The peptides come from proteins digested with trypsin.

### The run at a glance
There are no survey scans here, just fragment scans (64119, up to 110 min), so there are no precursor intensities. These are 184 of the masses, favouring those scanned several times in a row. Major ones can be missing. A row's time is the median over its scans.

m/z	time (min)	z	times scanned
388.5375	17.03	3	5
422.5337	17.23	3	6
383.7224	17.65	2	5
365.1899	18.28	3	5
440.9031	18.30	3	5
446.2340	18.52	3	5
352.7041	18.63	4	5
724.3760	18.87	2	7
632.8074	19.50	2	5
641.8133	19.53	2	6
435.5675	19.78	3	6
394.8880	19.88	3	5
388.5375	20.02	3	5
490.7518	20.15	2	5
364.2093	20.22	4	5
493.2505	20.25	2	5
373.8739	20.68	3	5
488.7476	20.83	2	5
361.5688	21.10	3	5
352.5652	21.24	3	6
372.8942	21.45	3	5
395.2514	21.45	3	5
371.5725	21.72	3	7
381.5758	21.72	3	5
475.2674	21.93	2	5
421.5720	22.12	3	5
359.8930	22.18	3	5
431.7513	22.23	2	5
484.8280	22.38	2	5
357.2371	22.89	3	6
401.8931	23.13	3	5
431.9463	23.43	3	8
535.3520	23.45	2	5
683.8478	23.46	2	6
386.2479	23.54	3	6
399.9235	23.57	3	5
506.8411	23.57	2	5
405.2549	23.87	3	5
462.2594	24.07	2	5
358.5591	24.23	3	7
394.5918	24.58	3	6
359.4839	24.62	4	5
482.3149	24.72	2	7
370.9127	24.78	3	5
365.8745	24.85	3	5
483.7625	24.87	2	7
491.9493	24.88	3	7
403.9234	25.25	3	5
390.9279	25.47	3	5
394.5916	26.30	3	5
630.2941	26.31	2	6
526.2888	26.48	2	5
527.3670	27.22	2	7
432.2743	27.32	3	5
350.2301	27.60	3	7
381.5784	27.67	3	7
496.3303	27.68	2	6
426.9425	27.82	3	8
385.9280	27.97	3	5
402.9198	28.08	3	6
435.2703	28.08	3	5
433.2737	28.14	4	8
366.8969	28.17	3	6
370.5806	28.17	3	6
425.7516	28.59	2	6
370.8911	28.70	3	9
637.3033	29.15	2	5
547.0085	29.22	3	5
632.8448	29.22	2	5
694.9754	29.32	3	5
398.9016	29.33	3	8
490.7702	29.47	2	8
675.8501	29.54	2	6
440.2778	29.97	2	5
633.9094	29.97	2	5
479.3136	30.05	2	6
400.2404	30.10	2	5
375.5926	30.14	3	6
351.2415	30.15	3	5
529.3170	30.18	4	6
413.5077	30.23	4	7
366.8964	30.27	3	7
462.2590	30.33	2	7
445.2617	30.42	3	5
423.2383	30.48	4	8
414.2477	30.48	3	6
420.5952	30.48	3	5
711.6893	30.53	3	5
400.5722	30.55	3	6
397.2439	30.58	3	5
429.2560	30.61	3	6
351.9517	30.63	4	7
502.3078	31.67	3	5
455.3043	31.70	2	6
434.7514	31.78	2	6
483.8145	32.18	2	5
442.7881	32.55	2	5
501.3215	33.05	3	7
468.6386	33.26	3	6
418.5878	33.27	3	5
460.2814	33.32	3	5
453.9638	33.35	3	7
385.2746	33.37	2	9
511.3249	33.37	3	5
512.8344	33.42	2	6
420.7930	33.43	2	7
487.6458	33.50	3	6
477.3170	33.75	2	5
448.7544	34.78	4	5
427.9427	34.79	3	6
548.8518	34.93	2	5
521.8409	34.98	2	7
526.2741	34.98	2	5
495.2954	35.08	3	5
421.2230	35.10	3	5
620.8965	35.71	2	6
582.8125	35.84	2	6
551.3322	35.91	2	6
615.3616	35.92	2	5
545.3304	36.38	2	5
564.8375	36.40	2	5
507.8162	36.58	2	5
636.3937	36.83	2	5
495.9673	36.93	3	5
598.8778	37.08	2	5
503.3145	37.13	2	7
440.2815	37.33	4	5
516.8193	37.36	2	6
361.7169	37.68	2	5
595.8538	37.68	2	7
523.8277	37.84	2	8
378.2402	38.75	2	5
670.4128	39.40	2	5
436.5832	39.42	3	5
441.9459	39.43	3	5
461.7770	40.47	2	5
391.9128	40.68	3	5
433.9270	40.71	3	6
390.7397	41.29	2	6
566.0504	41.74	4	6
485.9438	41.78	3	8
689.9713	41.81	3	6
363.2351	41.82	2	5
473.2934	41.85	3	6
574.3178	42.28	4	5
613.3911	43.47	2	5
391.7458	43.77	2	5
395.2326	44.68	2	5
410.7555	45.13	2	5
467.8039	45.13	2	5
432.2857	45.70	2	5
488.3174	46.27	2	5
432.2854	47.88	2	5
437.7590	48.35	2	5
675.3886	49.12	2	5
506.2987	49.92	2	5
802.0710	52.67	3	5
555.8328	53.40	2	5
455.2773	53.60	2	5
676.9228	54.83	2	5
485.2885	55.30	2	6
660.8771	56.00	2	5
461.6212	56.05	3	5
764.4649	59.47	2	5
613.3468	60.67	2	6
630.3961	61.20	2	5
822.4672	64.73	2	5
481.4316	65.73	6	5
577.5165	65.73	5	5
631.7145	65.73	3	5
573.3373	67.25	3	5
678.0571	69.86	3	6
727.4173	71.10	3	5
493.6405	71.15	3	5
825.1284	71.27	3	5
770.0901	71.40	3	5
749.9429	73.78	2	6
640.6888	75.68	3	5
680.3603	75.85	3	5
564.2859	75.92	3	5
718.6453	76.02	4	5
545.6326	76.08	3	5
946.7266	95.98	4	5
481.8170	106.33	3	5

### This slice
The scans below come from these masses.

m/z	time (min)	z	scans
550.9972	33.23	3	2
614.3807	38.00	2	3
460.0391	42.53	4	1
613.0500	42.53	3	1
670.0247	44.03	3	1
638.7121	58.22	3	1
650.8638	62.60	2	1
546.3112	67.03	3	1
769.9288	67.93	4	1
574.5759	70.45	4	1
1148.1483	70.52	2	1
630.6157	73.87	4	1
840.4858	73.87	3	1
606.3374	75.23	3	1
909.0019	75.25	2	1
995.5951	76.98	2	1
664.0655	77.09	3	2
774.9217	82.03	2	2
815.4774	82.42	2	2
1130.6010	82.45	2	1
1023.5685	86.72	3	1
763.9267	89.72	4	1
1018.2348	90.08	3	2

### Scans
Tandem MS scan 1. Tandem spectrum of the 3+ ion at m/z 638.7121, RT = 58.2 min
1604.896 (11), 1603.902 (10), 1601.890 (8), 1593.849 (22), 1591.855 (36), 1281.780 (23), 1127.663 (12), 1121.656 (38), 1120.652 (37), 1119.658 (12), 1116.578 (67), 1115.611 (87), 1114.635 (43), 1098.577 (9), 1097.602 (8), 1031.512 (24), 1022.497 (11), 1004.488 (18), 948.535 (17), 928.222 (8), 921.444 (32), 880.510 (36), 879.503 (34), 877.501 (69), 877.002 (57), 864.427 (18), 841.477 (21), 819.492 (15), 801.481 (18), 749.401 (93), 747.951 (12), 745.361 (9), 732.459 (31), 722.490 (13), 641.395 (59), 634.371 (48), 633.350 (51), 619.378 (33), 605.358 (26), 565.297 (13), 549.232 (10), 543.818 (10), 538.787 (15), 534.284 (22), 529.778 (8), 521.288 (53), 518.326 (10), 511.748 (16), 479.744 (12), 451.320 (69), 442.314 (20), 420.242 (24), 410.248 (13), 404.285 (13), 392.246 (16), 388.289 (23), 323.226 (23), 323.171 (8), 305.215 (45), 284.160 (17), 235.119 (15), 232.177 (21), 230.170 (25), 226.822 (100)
Annotation:
451.320 → y1
442.314 → y2^2+
1281.780 → y5
641.395 → y5^2+
747.951 → y8^2+
420.242 → b1
534.284 → b3
633.350 → b4
1031.512 → b7
392.246 → a1
605.358 → a4
305.215 → cleaved tag
Ranked matches:
  [TMTpro]-DGGVPWDK[TMTpro]K[TMTpro]	0.95

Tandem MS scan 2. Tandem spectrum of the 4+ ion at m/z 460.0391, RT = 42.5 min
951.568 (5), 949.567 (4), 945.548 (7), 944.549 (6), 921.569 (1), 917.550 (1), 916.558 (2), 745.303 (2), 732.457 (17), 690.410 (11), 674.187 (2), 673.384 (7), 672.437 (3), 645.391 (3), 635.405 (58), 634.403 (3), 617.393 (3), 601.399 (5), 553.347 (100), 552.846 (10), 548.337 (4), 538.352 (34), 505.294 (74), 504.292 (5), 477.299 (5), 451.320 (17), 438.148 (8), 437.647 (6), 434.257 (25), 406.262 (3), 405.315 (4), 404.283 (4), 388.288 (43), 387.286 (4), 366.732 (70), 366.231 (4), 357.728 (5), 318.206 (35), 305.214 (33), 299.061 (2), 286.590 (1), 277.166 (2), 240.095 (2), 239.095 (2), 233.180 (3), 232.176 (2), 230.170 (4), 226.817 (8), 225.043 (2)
Annotation:
451.320 → y1
538.352 → y2
635.405 → y3
318.206 → y3^2+
732.457 → y4
366.732 → y4^2+
434.257 → b1
505.294 → b2
673.384 → b4
553.347 → b5^2+
617.393 → y3-H2O
357.728 → y4-H2O^2+
406.262 → a1
477.299 → a2
645.391 → a4
601.399 → int. PAK[TMTpro]
672.437 → int. APAK[TMTpro]
305.214 → cleaved tag
Ranked matches:
  [TMTpro]-EAPAK[TMTpro]PPSK[TMTpro]	0.99

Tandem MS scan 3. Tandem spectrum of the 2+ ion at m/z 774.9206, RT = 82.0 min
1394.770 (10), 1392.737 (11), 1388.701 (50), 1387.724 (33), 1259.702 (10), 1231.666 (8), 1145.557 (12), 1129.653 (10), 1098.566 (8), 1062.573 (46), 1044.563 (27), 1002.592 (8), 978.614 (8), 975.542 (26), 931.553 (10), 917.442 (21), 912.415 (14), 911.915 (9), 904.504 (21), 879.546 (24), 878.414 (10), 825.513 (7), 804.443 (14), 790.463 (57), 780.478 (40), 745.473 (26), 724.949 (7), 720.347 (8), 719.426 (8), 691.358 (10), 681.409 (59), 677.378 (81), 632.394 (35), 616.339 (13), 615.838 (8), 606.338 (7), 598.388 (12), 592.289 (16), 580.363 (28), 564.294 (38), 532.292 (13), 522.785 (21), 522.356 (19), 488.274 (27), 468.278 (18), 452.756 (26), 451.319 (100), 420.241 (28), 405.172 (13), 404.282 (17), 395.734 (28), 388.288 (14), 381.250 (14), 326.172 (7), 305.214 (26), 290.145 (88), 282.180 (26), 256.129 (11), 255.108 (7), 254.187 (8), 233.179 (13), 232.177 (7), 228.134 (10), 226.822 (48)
Annotation:
290.145 → y2
405.172 → y3
917.442 → y8
1145.557 → y10
404.282 → b1
632.394 → b3
745.473 → b4
931.553 → b5
1002.592 → b6
1259.702 → b9
305.214 → cleaved tag
Ranked matches:
  [TMTpro]-VIDIWAAAN[Deamidated]DR	0.99

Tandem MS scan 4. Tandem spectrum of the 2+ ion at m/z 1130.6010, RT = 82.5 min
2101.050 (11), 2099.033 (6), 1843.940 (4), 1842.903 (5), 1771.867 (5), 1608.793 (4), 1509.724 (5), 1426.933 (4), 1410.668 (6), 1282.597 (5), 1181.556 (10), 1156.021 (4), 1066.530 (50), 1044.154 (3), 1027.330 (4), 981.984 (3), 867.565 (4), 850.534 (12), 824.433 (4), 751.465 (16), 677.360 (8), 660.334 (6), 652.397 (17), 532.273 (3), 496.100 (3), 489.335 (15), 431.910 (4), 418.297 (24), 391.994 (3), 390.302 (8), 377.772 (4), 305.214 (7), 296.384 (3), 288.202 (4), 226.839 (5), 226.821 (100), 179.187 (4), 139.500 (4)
Annotation:
288.202 → y2
677.360 → y5
824.433 → y6
1066.530 → y9
1181.556 → y10
1282.597 → y11
1410.668 → y12
1509.724 → y13
1608.793 → y14
1771.867 → y15
1842.903 → y16
418.297 → b1
489.335 → b2
652.397 → b3
751.465 → b4
850.534 → b5
1843.940 → b14
660.334 → y5-NH3
390.302 → a1
305.214 → cleaved tag
Ranked matches:
  [TMTpro]-IAYVVQTN[Deamidated]GGQFPYELR	0.99

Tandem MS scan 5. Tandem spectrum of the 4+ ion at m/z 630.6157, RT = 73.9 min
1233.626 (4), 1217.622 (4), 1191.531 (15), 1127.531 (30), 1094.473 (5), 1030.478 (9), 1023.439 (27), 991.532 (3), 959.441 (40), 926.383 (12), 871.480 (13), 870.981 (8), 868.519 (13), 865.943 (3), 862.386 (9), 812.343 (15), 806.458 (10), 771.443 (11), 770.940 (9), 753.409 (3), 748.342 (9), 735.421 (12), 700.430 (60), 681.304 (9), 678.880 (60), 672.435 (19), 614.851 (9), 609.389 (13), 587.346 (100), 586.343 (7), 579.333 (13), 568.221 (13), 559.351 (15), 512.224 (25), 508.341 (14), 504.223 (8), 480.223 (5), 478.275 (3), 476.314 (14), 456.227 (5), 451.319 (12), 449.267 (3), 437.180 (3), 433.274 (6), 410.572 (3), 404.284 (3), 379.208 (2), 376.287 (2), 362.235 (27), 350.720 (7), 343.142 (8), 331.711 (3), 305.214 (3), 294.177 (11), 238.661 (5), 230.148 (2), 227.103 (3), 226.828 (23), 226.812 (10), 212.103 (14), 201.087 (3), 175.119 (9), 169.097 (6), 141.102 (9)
Annotation:
451.319 → y1
508.341 → y2
609.389 → y3
579.333 → b9^2+
614.851 → b10^2+
678.880 → b11^2+
735.421 → b12^2+
770.940 → b13^2+
806.458 → b14^2+
870.981 → b15^2+
331.711 → y4-H2O^2+
305.214 → cleaved tag
771.443 → b13^2+ isotope
871.480 → b15^2+ isotope
Ranked matches:
  [TMTpro]-RLSGPLGGDAQIAAEVATGK[TMTpro]	0.99
Likely interfering peptide: [TMTpro]-GPQLPAPNMLM[Oxidation]MDR [z=3] - y1 175.119, y4 568.221, b3 587.346, y5 681.304, b4 700.430, y6 812.343, b6 868.519, y7 926.383, y8 1023.439, y9 1094.473, y10 1191.531

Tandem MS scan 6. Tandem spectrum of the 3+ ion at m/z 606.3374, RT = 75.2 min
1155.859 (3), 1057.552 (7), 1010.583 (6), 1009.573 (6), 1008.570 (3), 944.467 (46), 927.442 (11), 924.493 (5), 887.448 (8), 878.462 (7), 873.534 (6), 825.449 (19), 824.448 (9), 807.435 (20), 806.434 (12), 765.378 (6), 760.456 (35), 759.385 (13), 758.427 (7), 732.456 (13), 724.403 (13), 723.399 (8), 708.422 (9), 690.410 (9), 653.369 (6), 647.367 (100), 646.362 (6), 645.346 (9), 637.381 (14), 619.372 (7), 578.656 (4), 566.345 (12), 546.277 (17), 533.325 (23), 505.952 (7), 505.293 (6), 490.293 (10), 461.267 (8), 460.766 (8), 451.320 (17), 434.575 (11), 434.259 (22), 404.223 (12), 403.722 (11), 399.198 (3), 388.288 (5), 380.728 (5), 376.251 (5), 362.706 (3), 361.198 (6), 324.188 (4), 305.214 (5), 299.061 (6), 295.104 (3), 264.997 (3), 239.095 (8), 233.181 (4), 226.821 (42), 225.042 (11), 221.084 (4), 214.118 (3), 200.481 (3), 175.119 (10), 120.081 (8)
Annotation:
175.119 → y1
361.198 → y2
546.277 → y4
645.346 → y5
759.385 → y6
887.448 → y7
944.467 → y8
1057.552 → y9
434.259 → b1
533.325 → b2
647.367 → b3
760.456 → b4
873.534 → b5
927.442 → y8-NH3
619.372 → a3
732.456 → a4
214.118 → int. VN
399.198 → int. GQNV
305.214 → cleaved tag
Ranked matches:
  [TMTpro]-EVNLLGQNVNAWR	0.99

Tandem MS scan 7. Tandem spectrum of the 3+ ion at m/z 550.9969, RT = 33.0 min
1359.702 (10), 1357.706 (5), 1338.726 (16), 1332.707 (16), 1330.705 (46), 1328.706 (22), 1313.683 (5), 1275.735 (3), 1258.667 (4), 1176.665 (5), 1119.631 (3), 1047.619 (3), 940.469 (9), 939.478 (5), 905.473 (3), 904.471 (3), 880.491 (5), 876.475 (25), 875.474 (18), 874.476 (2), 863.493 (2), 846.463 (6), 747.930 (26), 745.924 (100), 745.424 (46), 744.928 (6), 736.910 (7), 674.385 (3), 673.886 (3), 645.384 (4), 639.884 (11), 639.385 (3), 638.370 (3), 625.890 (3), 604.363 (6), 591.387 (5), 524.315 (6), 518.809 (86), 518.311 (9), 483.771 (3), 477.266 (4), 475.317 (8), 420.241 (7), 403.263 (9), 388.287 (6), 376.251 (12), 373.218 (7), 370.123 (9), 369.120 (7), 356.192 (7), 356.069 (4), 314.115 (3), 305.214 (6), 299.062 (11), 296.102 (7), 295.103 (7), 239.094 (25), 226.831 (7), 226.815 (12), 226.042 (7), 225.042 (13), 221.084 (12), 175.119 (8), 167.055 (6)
Annotation:
175.119 → y1
373.218 → y3
403.263 → y4^2+
1047.619 → y6
524.315 → y6^2+
1176.665 → y7
1275.735 → y8
638.370 → y8^2+
376.251 → b1
475.317 → b2
604.363 → b3
846.463 → b5
639.884 → b6^2+
356.192 → y3-NH3
305.214 → cleaved tag
Ranked matches:
  [TMTpro]-AVQ[Deamidated]QNK[TMTpro]PTR	0.75

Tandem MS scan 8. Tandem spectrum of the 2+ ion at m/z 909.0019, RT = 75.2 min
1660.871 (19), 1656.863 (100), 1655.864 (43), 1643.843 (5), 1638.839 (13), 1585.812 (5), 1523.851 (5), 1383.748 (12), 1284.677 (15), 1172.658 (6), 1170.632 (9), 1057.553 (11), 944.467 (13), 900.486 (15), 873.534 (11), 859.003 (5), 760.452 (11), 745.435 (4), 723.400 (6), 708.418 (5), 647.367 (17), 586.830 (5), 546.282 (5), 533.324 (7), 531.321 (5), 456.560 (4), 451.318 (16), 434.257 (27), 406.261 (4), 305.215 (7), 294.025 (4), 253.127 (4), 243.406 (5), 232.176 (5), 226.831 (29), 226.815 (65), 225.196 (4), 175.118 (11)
Same neutral mass as scan 6, in a different charge state and at about the same time. The peaks in common include scan 6's b2, b3, b4, b5, y1, y4, y8 and y9.
Annotation:
175.118 → y1
546.282 → y4
944.467 → y8
1057.553 → y9
1170.632 → y10
1284.677 → y11
1383.748 → y12
434.257 → b1
533.324 → b2
647.367 → b3
760.452 → b4
873.534 → b5
1172.658 → b8
406.261 → a1
900.486 → prec-NH3^2+
305.215 → cleaved tag
Ranked matches:
  [TMTpro]-EVNLLGQNVNAWR	0.99

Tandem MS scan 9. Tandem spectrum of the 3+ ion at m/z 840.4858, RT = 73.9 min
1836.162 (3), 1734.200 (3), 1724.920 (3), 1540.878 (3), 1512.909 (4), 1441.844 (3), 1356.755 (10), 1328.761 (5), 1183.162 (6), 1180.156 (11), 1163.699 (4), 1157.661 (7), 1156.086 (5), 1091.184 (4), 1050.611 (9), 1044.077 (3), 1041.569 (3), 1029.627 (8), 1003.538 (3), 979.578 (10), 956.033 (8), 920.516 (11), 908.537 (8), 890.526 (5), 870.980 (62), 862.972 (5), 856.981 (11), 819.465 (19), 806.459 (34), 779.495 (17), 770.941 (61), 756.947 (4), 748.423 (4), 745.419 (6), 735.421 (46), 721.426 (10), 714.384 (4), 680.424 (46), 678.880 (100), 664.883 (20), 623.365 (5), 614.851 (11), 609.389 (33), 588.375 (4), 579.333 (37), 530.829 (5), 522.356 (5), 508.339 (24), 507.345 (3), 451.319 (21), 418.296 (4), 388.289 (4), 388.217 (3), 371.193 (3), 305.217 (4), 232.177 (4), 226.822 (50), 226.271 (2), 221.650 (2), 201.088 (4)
Same neutral mass as scan 5, in a different charge state and at about the same time. Recurring here: that scan's b11^2+, b12^2+, b13^2+, b14^2+, b15^2+, y1, y2 and y3.
Annotation:
451.319 → y1
508.339 → y2
609.389 → y3
680.424 → y4
779.495 → y5
908.537 → y6
979.578 → y7
1050.611 → y8
1163.699 → y9
1157.661 → b9
579.333 → b9^2+
614.851 → b10^2+
1356.755 → b11
678.880 → b11^2+
735.421 → b12^2+
1540.878 → b13
770.941 → b13^2+
806.459 → b14^2+
870.980 → b15^2+
920.516 → b16^2+
956.033 → b17^2+
890.526 → y6-H2O
1328.761 → a11
201.088 → int. AE
371.193 → int. AAEV
305.217 → cleaved tag
Ranked matches:
  [TMTpro]-RLSGPLGGDAQIAAEVATGK[TMTpro]	0.99

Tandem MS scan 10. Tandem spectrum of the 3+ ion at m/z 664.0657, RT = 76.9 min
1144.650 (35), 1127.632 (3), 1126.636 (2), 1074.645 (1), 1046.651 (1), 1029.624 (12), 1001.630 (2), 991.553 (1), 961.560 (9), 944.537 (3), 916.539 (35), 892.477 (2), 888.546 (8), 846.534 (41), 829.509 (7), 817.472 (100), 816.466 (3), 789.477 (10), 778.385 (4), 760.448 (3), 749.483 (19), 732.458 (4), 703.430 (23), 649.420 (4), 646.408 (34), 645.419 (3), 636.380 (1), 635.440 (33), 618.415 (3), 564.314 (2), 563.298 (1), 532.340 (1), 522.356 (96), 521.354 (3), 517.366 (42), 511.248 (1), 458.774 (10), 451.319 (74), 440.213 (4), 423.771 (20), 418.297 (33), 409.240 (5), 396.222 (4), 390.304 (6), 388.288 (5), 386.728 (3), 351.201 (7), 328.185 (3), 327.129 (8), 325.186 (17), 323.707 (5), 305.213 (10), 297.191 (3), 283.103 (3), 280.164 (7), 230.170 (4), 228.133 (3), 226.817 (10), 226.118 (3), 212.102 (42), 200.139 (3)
Annotation:
451.319 → y1
522.356 → y2
635.440 → y3
749.483 → y4
846.534 → y5
423.771 → y5^2+
961.560 → y6
1074.645 → y7
418.297 → b1
517.366 → b2
646.408 → b3
703.430 → b4
817.472 → b5
916.539 → b6
1029.624 → b7
1144.650 → b8
732.458 → y4-NH3
829.509 → y5-NH3
944.537 → y6-NH3
1126.636 → b8-H2O
1127.632 → b8-NH3
390.304 → a1
618.415 → a3
789.477 → a5
888.546 → a6
1001.630 → a7
200.139 → int. NL-CO
212.102 → int. PN
228.133 → int. NL
325.186 → int. PNL
327.129 → int. DPN
328.185 → int. VLD
396.222 → int. PNLA
440.213 → int. LDPN
305.213 → cleaved tag
Ranked matches:
  [TMTpro]-LVEGNVLDPNLAK[TMTpro]	0.99

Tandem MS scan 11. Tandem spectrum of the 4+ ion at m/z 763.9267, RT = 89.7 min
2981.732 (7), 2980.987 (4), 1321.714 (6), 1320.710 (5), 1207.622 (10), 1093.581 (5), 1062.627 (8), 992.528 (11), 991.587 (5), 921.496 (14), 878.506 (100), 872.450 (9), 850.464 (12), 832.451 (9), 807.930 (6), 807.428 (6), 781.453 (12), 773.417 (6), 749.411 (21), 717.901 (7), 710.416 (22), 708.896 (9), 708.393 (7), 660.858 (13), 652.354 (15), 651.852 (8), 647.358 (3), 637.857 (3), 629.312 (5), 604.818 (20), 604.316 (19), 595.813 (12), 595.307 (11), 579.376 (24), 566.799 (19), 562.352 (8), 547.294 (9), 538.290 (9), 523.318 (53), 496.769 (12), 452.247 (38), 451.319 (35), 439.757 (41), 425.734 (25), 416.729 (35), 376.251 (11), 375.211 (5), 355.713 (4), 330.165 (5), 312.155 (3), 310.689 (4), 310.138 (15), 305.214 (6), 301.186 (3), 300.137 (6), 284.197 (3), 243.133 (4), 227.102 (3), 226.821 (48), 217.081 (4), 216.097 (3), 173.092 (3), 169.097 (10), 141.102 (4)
Annotation:
451.319 → y1
579.376 → y2
710.416 → y3
355.713 → y3^2+
781.453 → y4
878.506 → y5
439.757 → y5^2+
991.587 → y6
1062.627 → y7
376.251 → b1
523.318 → b2
749.411 → b4
850.464 → b5
921.496 → b6
992.528 → b7
1093.581 → b8
1207.622 → b10
1320.710 → b11
562.352 → y2-NH3
832.451 → b5-H2O
141.102 → int. PA-CO
169.097 → int. PA
173.092 → int. TA
216.097 → int. TGG
217.081 → int. ES
227.102 → int. PE
243.133 → int. IE
284.197 → int. GII
300.137 → int. PAM
312.155 → int. IES-H2O
330.165 → int. IES
305.214 → cleaved tag
1321.714 → b11 isotope
Ranked matches:
  [TMTpro]-AFPETAATGGIIESELVAIPAMQK[TMTpro]	0.99

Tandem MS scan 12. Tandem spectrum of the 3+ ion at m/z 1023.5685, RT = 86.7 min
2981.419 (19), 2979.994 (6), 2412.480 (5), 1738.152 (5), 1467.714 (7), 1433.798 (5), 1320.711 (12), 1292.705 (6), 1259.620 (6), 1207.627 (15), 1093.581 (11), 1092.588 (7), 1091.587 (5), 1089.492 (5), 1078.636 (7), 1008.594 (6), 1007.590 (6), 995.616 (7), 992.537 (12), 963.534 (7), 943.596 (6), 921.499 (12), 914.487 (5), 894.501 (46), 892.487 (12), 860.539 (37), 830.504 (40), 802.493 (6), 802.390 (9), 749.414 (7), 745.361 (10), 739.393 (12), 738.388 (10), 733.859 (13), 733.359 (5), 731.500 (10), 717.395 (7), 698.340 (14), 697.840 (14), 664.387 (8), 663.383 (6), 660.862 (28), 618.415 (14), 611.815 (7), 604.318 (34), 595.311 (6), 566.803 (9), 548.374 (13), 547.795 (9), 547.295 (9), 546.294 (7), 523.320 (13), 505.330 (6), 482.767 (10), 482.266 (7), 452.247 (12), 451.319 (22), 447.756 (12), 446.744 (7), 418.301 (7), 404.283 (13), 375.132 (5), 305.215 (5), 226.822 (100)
Compared with scan 11, the neutral mass is about 16.01 Da heavier. The peaks in common include that scan's b2, b4, b6, b7, b8, b10, b11 and y1. Moved by the same mass, divided by the ion's charge: that scan's y5 to 894.501, y5^2+ to 447.756, y6 to 1007.590.
Annotation:
451.319 → y1
894.501 → y5
447.756 → y5^2+
1007.590 → y6
523.320 → b2
749.414 → b4
921.499 → b6
992.537 → b7
1093.581 → b8
1207.627 → b10
1320.711 → b11
1433.798 → b12
830.504 → y5-CH4SO
305.215 → cleaved tag
1008.594 → y6 isotope
Ranked matches:
  [TMTpro]-AFPETAATGGIIESELVAIPAM[Oxidation]QK[TMTpro]	0.99

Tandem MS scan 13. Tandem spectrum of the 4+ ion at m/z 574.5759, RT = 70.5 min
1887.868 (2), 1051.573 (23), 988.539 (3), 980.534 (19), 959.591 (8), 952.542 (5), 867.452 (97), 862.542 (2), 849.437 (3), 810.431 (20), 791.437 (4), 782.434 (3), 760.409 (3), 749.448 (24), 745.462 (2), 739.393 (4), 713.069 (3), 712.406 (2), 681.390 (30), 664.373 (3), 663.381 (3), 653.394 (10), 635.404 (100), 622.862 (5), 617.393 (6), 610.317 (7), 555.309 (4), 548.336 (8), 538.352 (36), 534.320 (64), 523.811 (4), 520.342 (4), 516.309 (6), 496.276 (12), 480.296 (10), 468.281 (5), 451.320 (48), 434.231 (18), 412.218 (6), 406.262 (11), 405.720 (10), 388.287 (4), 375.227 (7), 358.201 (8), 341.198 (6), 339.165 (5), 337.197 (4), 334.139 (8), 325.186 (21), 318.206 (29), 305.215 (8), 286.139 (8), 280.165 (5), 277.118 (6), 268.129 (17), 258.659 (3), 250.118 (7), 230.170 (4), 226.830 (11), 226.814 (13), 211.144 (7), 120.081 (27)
Annotation:
451.320 → y1
538.352 → y2
635.404 → y3
318.206 → y3^2+
749.448 → y4
375.227 → y4^2+
959.591 → y6
480.296 → y6^2+
523.811 → y7^2+
622.862 → y9^2+
406.262 → b1
534.320 → b2
681.390 → b3
810.431 → b4
867.452 → b5
980.534 → b6
1051.573 → b7
520.342 → y2-H2O
617.393 → y3-H2O
516.309 → b2-H2O
663.381 → b3-H2O
849.437 → b5-H2O
653.394 → a3
782.434 → a4
952.542 → a6
211.144 → int. PI
268.129 → int. PTS-H2O
277.118 → int. FE
286.139 → int. PTS
325.186 → int. PIN
334.139 → int. FEG
412.218 → int. SPIN
496.276 → int. PTSPI
610.317 → int. PTSPIN
120.081 → F immonium
305.215 → cleaved tag
Ranked matches:
  [TMTpro]-TQFEGLAPTSPINPSK[TMTpro]	0.99

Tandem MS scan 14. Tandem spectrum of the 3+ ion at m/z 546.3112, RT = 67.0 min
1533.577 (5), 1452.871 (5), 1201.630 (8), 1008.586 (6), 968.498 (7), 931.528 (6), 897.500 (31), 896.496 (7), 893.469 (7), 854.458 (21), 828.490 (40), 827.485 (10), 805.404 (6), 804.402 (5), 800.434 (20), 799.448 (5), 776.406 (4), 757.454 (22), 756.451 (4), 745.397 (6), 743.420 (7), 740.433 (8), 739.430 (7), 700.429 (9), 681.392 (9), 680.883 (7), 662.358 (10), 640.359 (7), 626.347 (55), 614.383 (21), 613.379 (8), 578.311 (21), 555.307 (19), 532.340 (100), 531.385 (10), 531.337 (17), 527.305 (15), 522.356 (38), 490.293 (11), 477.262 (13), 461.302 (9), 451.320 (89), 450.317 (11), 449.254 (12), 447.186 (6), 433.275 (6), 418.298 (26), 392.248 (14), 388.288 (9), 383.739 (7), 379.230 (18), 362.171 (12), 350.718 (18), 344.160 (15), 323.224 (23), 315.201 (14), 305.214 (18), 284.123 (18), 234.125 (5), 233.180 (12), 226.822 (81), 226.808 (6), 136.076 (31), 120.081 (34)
Annotation:
451.320 → y1
522.356 → y2
392.248 → b1
555.307 → b2
626.347 → b3
739.430 → b4
854.458 → b5
968.498 → b6
120.081 → F immonium
136.076 → Y immonium
305.214 → cleaved tag
Ranked matches:
  [TMTpro]-SYALDNFAK[TMTpro]	0.99
Likely interfering peptide: [TMTpro]-INPAGAPTYVPGEYK[TMTpro] [z=4] - b2 532.340, y2 614.383, b4 700.429, b5 757.454, b6 828.490, y5 897.500

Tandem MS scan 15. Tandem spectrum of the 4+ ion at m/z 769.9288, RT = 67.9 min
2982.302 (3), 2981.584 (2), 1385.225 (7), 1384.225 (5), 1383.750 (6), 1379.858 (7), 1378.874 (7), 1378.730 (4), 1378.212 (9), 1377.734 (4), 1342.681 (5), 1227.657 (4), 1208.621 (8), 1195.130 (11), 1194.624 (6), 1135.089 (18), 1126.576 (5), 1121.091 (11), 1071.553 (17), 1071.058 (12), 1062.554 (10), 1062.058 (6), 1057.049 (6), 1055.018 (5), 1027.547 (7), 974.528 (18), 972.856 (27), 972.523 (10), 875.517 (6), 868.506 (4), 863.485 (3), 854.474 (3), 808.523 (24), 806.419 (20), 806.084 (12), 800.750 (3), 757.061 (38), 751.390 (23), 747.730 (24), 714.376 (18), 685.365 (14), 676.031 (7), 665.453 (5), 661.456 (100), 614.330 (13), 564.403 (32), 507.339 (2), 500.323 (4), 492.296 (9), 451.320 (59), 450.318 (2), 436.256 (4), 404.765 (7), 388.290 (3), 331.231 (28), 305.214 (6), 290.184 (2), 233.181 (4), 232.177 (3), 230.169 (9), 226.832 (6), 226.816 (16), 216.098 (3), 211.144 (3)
Annotation:
451.320 → y1
564.403 → y2
661.456 → y3
331.231 → y3^2+
808.523 → y4
404.765 → y4^2+
436.256 → b1
492.296 → b3^2+
1227.657 → b5
614.330 → b5^2+
1342.681 → b6
1027.547 → b12^2+
685.365 → b12^3+
1071.058 → b13^2+
714.376 → b13^3+
1135.089 → b14^2+
757.061 → b14^3+
1208.621 → b15^2+
806.084 → b15^3+
974.528 → y14-NH3^2+
1062.058 → b13-H2O^2+
1062.554 → b13-NH3^2+
1126.576 → b14-NH3^2+
211.144 → int. PL
216.098 → int. QS
305.214 → cleaved tag
806.419 → b15^3+ isotope
1071.553 → b13^2+ isotope
Ranked matches:
  [TMTpro]-MK[TMTpro]DEDDRLLSNQSQFPLK[TMTpro]	0.99

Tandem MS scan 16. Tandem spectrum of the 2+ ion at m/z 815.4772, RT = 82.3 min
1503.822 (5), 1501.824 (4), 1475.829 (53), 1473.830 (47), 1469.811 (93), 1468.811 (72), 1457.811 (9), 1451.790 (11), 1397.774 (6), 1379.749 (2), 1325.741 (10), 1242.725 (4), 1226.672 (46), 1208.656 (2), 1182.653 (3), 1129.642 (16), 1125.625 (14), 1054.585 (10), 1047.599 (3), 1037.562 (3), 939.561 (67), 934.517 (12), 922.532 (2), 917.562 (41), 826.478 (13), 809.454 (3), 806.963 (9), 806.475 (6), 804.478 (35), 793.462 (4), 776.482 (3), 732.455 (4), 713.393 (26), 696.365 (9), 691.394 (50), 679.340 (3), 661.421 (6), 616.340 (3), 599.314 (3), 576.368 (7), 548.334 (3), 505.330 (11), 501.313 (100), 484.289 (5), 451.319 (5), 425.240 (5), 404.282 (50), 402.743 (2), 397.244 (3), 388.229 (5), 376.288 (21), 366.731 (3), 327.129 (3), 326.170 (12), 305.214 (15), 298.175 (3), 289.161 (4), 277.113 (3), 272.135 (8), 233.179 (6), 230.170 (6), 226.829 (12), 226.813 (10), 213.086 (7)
Annotation:
289.161 → y2
388.229 → y3
501.313 → y4
616.340 → y5
713.393 → y6
826.478 → y7
939.561 → y8
1054.585 → y9
1125.625 → y10
1226.672 → y11
404.282 → b1
505.330 → b2
576.368 → b3
691.394 → b4
804.478 → b5
917.562 → b6
1129.642 → b8
1242.725 → b9
272.135 → y2-NH3
484.289 → y4-NH3
599.314 → y5-NH3
696.365 → y6-NH3
809.454 → y7-NH3
922.532 → y8-NH3
1037.562 → y9-NH3
1208.656 → y11-H2O
376.288 → a1
776.482 → a5
806.475 → prec-H2O^2+
806.963 → prec-NH3^2+
213.086 → int. PD
326.170 → int. LPD
425.240 → int. PDLV
305.214 → cleaved tag
Ranked matches:
  [TMTpro]-VTADILPDLVNR	0.99
Likely interfering peptide: [TMTpro]-VGSLASDITGFSGN [z=2] - y3 277.113, b3 548.334, b4 661.421, b5 732.455, b7 934.517, b8 1047.599

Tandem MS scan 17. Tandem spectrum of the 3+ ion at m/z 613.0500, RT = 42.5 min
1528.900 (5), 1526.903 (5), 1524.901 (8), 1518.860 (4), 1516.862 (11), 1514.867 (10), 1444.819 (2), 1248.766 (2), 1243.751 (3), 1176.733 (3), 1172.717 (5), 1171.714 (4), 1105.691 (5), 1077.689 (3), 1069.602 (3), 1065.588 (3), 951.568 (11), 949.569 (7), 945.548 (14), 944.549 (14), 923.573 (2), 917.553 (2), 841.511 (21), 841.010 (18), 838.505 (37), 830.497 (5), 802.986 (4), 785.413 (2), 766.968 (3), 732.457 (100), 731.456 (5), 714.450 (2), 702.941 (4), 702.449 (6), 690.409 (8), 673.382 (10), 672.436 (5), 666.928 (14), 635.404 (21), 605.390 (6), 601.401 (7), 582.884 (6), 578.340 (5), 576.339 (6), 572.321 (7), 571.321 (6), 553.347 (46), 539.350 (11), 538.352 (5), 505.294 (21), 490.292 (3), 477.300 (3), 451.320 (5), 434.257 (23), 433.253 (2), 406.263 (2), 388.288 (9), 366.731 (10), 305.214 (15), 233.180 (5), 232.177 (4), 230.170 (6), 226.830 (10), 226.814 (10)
Same neutral mass as scan 2, at another charge and at about the same time. Recurring here: scan 2's b2, b4, b5^2+, y1, y2, y3, y4 and y4^2+.
Annotation:
451.320 → y1
538.352 → y2
635.404 → y3
732.457 → y4
366.731 → y4^2+
582.884 → y5^2+
666.928 → y7^2+
702.449 → y8^2+
434.257 → b1
505.294 → b2
673.382 → b4
1105.691 → b5
553.347 → b5^2+
714.450 → y4-H2O
406.263 → a1
477.300 → a2
1077.689 → a5
601.401 → int. PAK[TMTpro]
672.436 → int. APAK[TMTpro]
305.214 → cleaved tag
Ranked matches:
  [TMTpro]-EAPAK[TMTpro]PPSK[TMTpro]	0.99

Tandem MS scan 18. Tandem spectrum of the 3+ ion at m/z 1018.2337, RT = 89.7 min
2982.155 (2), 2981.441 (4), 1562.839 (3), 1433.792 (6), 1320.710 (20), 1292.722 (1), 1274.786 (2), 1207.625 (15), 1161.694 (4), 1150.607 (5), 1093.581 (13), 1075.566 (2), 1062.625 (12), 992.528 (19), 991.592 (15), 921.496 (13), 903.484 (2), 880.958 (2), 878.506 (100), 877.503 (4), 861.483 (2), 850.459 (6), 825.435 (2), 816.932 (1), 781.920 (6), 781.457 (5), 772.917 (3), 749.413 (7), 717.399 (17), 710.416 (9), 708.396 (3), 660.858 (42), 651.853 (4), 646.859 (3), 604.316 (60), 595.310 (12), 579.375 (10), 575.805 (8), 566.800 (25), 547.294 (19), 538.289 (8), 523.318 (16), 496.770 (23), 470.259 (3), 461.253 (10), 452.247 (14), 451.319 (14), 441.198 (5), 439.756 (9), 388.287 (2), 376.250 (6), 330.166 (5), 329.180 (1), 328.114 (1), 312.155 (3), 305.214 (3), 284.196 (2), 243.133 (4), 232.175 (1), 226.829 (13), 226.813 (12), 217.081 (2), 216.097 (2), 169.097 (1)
Same neutral mass as scan 11, at another charge and at about the same time. Recurring here: scan 11's y1, y2, y3, y4, y5, y5^2+, y6 and y7.
Annotation:
451.319 → y1
579.375 → y2
710.416 → y3
781.457 → y4
878.506 → y5
439.756 → y5^2+
991.592 → y6
1062.625 → y7
1161.694 → y8
1274.786 → y9
376.250 → b1
523.318 → b2
749.413 → b4
850.459 → b5
921.496 → b6
992.528 → b7
1093.581 → b8
1150.607 → b9
1207.625 → b10
1320.710 → b11
1433.792 → b12
1562.839 → b13
861.483 → y5-NH3
903.484 → b6-H2O
1075.566 → b8-H2O
169.097 → int. PA
216.097 → int. TGG
217.081 → int. ES
243.133 → int. IE
284.196 → int. GII
312.155 → int. IES-H2O
329.180 → int. TGGI
330.166 → int. IES
305.214 → cleaved tag
Ranked matches:
  [TMTpro]-AFPETAATGGIIESELVAIPAMQK[TMTpro]	0.99

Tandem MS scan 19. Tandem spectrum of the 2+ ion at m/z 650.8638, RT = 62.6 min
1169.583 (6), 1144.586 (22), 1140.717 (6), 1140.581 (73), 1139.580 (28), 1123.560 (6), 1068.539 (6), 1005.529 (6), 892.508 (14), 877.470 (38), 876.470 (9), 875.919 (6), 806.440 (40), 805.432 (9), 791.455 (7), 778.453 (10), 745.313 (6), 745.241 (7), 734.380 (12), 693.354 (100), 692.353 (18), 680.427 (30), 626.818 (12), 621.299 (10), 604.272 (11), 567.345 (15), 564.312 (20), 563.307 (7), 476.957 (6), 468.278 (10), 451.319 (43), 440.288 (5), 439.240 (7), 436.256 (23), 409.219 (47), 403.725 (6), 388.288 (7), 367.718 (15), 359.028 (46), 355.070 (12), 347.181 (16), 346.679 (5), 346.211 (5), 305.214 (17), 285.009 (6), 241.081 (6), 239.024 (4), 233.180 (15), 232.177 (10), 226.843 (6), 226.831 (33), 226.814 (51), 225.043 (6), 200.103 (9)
Annotation:
409.219 → y3
621.299 → y5
734.380 → y6
468.278 → b1
567.345 → b2
680.427 → b3
892.508 → b5
604.272 → y5-NH3
440.288 → a1
305.214 → cleaved tag
Ranked matches:
  [TMTpro]-YVLPDYAR	0.95

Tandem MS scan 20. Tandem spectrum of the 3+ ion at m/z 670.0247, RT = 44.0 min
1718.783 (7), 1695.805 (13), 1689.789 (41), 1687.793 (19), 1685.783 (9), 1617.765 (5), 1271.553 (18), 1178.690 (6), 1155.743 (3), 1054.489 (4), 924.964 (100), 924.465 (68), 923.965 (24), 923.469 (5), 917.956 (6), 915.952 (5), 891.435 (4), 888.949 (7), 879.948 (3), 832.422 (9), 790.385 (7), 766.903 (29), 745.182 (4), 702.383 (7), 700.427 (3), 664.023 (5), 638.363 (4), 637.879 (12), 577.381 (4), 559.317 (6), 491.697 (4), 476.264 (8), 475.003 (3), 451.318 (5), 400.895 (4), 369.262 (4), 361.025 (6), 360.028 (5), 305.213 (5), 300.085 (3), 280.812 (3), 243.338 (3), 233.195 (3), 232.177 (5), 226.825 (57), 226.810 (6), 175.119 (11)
Annotation:
175.119 → y1
476.264 → y4
790.385 → y7
891.435 → y8
1054.489 → y9
1271.553 → y11
369.262 → b1^2+
559.317 → b4^2+
702.383 → b7^2+
766.903 → b8^2+
832.422 → b9^2+
664.023 → prec-H2O^3+
305.213 → cleaved tag
Ranked matches:
  [TMTpro]-K[TMTpro]GC[Carbamidomethyl]YTGQEMVAR	0.99

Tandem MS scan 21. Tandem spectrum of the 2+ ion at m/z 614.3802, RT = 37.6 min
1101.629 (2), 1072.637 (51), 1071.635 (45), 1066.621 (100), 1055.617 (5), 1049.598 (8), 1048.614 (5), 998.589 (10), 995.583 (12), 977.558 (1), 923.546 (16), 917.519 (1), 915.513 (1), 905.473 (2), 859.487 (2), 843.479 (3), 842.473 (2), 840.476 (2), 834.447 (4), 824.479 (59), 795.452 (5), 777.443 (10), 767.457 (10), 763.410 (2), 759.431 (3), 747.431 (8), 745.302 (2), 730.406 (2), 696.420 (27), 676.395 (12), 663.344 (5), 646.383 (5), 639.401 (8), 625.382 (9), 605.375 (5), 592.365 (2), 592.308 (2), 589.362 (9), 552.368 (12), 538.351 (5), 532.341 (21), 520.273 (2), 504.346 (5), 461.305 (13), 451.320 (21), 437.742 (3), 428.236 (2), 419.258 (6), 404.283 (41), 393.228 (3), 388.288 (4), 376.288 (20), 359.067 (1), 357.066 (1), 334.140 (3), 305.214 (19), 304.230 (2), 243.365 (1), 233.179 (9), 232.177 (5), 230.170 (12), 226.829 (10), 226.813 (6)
Annotation:
451.320 → y1
552.368 → y2
639.401 → y3
696.420 → y4
767.457 → y5
824.479 → y6
404.283 → b1
461.305 → b2
532.341 → b3
589.362 → b4
676.395 → b5
777.443 → b6
759.431 → b6-H2O
376.288 → a1
504.346 → a3
605.375 → prec-H2O^2+
305.214 → cleaved tag
Ranked matches:
  [TMTpro]-VGAGSTK[TMTpro]	0.99

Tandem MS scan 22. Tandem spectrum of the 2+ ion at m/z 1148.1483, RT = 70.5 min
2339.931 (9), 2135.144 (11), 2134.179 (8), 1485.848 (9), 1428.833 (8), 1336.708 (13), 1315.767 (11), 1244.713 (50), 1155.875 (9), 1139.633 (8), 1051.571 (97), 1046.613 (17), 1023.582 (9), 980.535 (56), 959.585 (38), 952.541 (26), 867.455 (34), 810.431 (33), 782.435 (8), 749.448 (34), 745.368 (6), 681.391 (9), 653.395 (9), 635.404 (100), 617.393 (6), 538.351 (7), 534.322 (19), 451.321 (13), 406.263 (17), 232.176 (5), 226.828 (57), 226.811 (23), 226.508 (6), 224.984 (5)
Same neutral mass as scan 13, at another charge and at about the same time. Recurring here: scan 13's b5, b6, b7, y1, y2, y3, y4 and y6.
Annotation:
451.321 → y1
538.351 → y2
635.404 → y3
749.448 → y4
959.585 → y6
1046.613 → y7
1244.713 → y9
1315.767 → y10
1428.833 → y11
1485.848 → y12
406.263 → b1
534.322 → b2
681.391 → b3
810.431 → b4
867.455 → b5
980.535 → b6
1051.571 → b7
1336.708 → b10
617.393 → y3-H2O
653.395 → a3
782.435 → a4
952.541 → a6
1023.582 → a7
1139.633 → prec-NH3^2+
Ranked matches:
  [TMTpro]-TQFEGLAPTSPINPSK[TMTpro]	0.99

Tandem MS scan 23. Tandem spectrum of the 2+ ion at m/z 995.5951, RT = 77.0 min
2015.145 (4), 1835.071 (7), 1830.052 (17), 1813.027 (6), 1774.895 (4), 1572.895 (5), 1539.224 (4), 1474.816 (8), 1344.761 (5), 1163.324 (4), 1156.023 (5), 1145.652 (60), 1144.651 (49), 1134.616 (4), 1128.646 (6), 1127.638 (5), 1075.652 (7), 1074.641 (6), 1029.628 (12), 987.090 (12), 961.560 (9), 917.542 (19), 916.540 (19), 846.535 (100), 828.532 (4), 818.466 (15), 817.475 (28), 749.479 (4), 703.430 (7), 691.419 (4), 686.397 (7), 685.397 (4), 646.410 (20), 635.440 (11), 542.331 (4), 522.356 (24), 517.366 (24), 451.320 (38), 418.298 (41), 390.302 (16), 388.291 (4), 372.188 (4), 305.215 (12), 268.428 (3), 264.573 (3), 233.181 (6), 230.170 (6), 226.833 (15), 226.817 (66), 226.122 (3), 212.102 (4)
The same neutral mass as scan 10, in a different charge state and at about the same time. The peaks in common include that scan's b8, y1, y2, y3, y4, y5, y6 and y7.
Annotation:
451.320 → y1
522.356 → y2
635.440 → y3
749.479 → y4
846.535 → y5
961.560 → y6
1074.641 → y7
1572.895 → y12
418.298 → b1
517.366 → b2
646.410 → b3
703.430 → b4
817.475 → b5
916.540 → b6
1029.628 → b7
1144.651 → b8
390.302 → a1
987.090 → prec-NH3^2+
212.102 → int. PN
305.215 → cleaved tag
917.542 → b6 isotope
1075.652 → y7 isotope
1145.652 → b8 isotope
Ranked matches:
  [TMTpro]-LVEGNVLDPNLAK[TMTpro]	0.99

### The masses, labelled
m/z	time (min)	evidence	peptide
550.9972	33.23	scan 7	[TMTpro]-AVQ[Deamidated]QNK[TMTpro]PTR (uncertain)
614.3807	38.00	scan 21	[TMTpro]-VGAGSTK[TMTpro]
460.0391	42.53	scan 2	[TMTpro]-EAPAK[TMTpro]PPSK[TMTpro]
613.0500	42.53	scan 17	[TMTpro]-EAPAK[TMTpro]PPSK[TMTpro]
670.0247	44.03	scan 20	[TMTpro]-K[TMTpro]GC[Carbamidomethyl]YTGQEMVAR
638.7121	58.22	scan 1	[TMTpro]-DGGVPWDK[TMTpro]K[TMTpro]
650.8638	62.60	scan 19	[TMTpro]-YVLPDYAR
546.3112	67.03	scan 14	[TMTpro]-SYALDNFAK[TMTpro]
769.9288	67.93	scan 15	[TMTpro]-MK[TMTpro]DEDDRLLSNQSQFPLK[TMTpro]
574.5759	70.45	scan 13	[TMTpro]-TQFEGLAPTSPINPSK[TMTpro]
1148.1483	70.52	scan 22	[TMTpro]-TQFEGLAPTSPINPSK[TMTpro]
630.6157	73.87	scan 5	[TMTpro]-RLSGPLGGDAQIAAEVATGK[TMTpro]
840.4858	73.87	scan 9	[TMTpro]-RLSGPLGGDAQIAAEVATGK[TMTpro]
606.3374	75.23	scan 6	[TMTpro]-EVNLLGQNVNAWR
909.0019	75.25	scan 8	[TMTpro]-EVNLLGQNVNAWR
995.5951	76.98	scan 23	[TMTpro]-LVEGNVLDPNLAK[TMTpro]
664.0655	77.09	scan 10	[TMTpro]-LVEGNVLDPNLAK[TMTpro]
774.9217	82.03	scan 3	[TMTpro]-VIDIWAAAN[Deamidated]DR
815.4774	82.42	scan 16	[TMTpro]-VTADILPDLVNR
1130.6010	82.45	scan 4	[TMTpro]-IAYVVQTN[Deamidated]GGQFPYELR
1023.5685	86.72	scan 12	[TMTpro]-AFPETAATGGIIESELVAIPAM[Oxidation]QK[TMTpro]
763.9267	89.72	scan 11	[TMTpro]-AFPETAATGGIIESELVAIPAMQK[TMTpro]
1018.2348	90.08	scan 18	[TMTpro]-AFPETAATGGIIESELVAIPAMQK[TMTpro]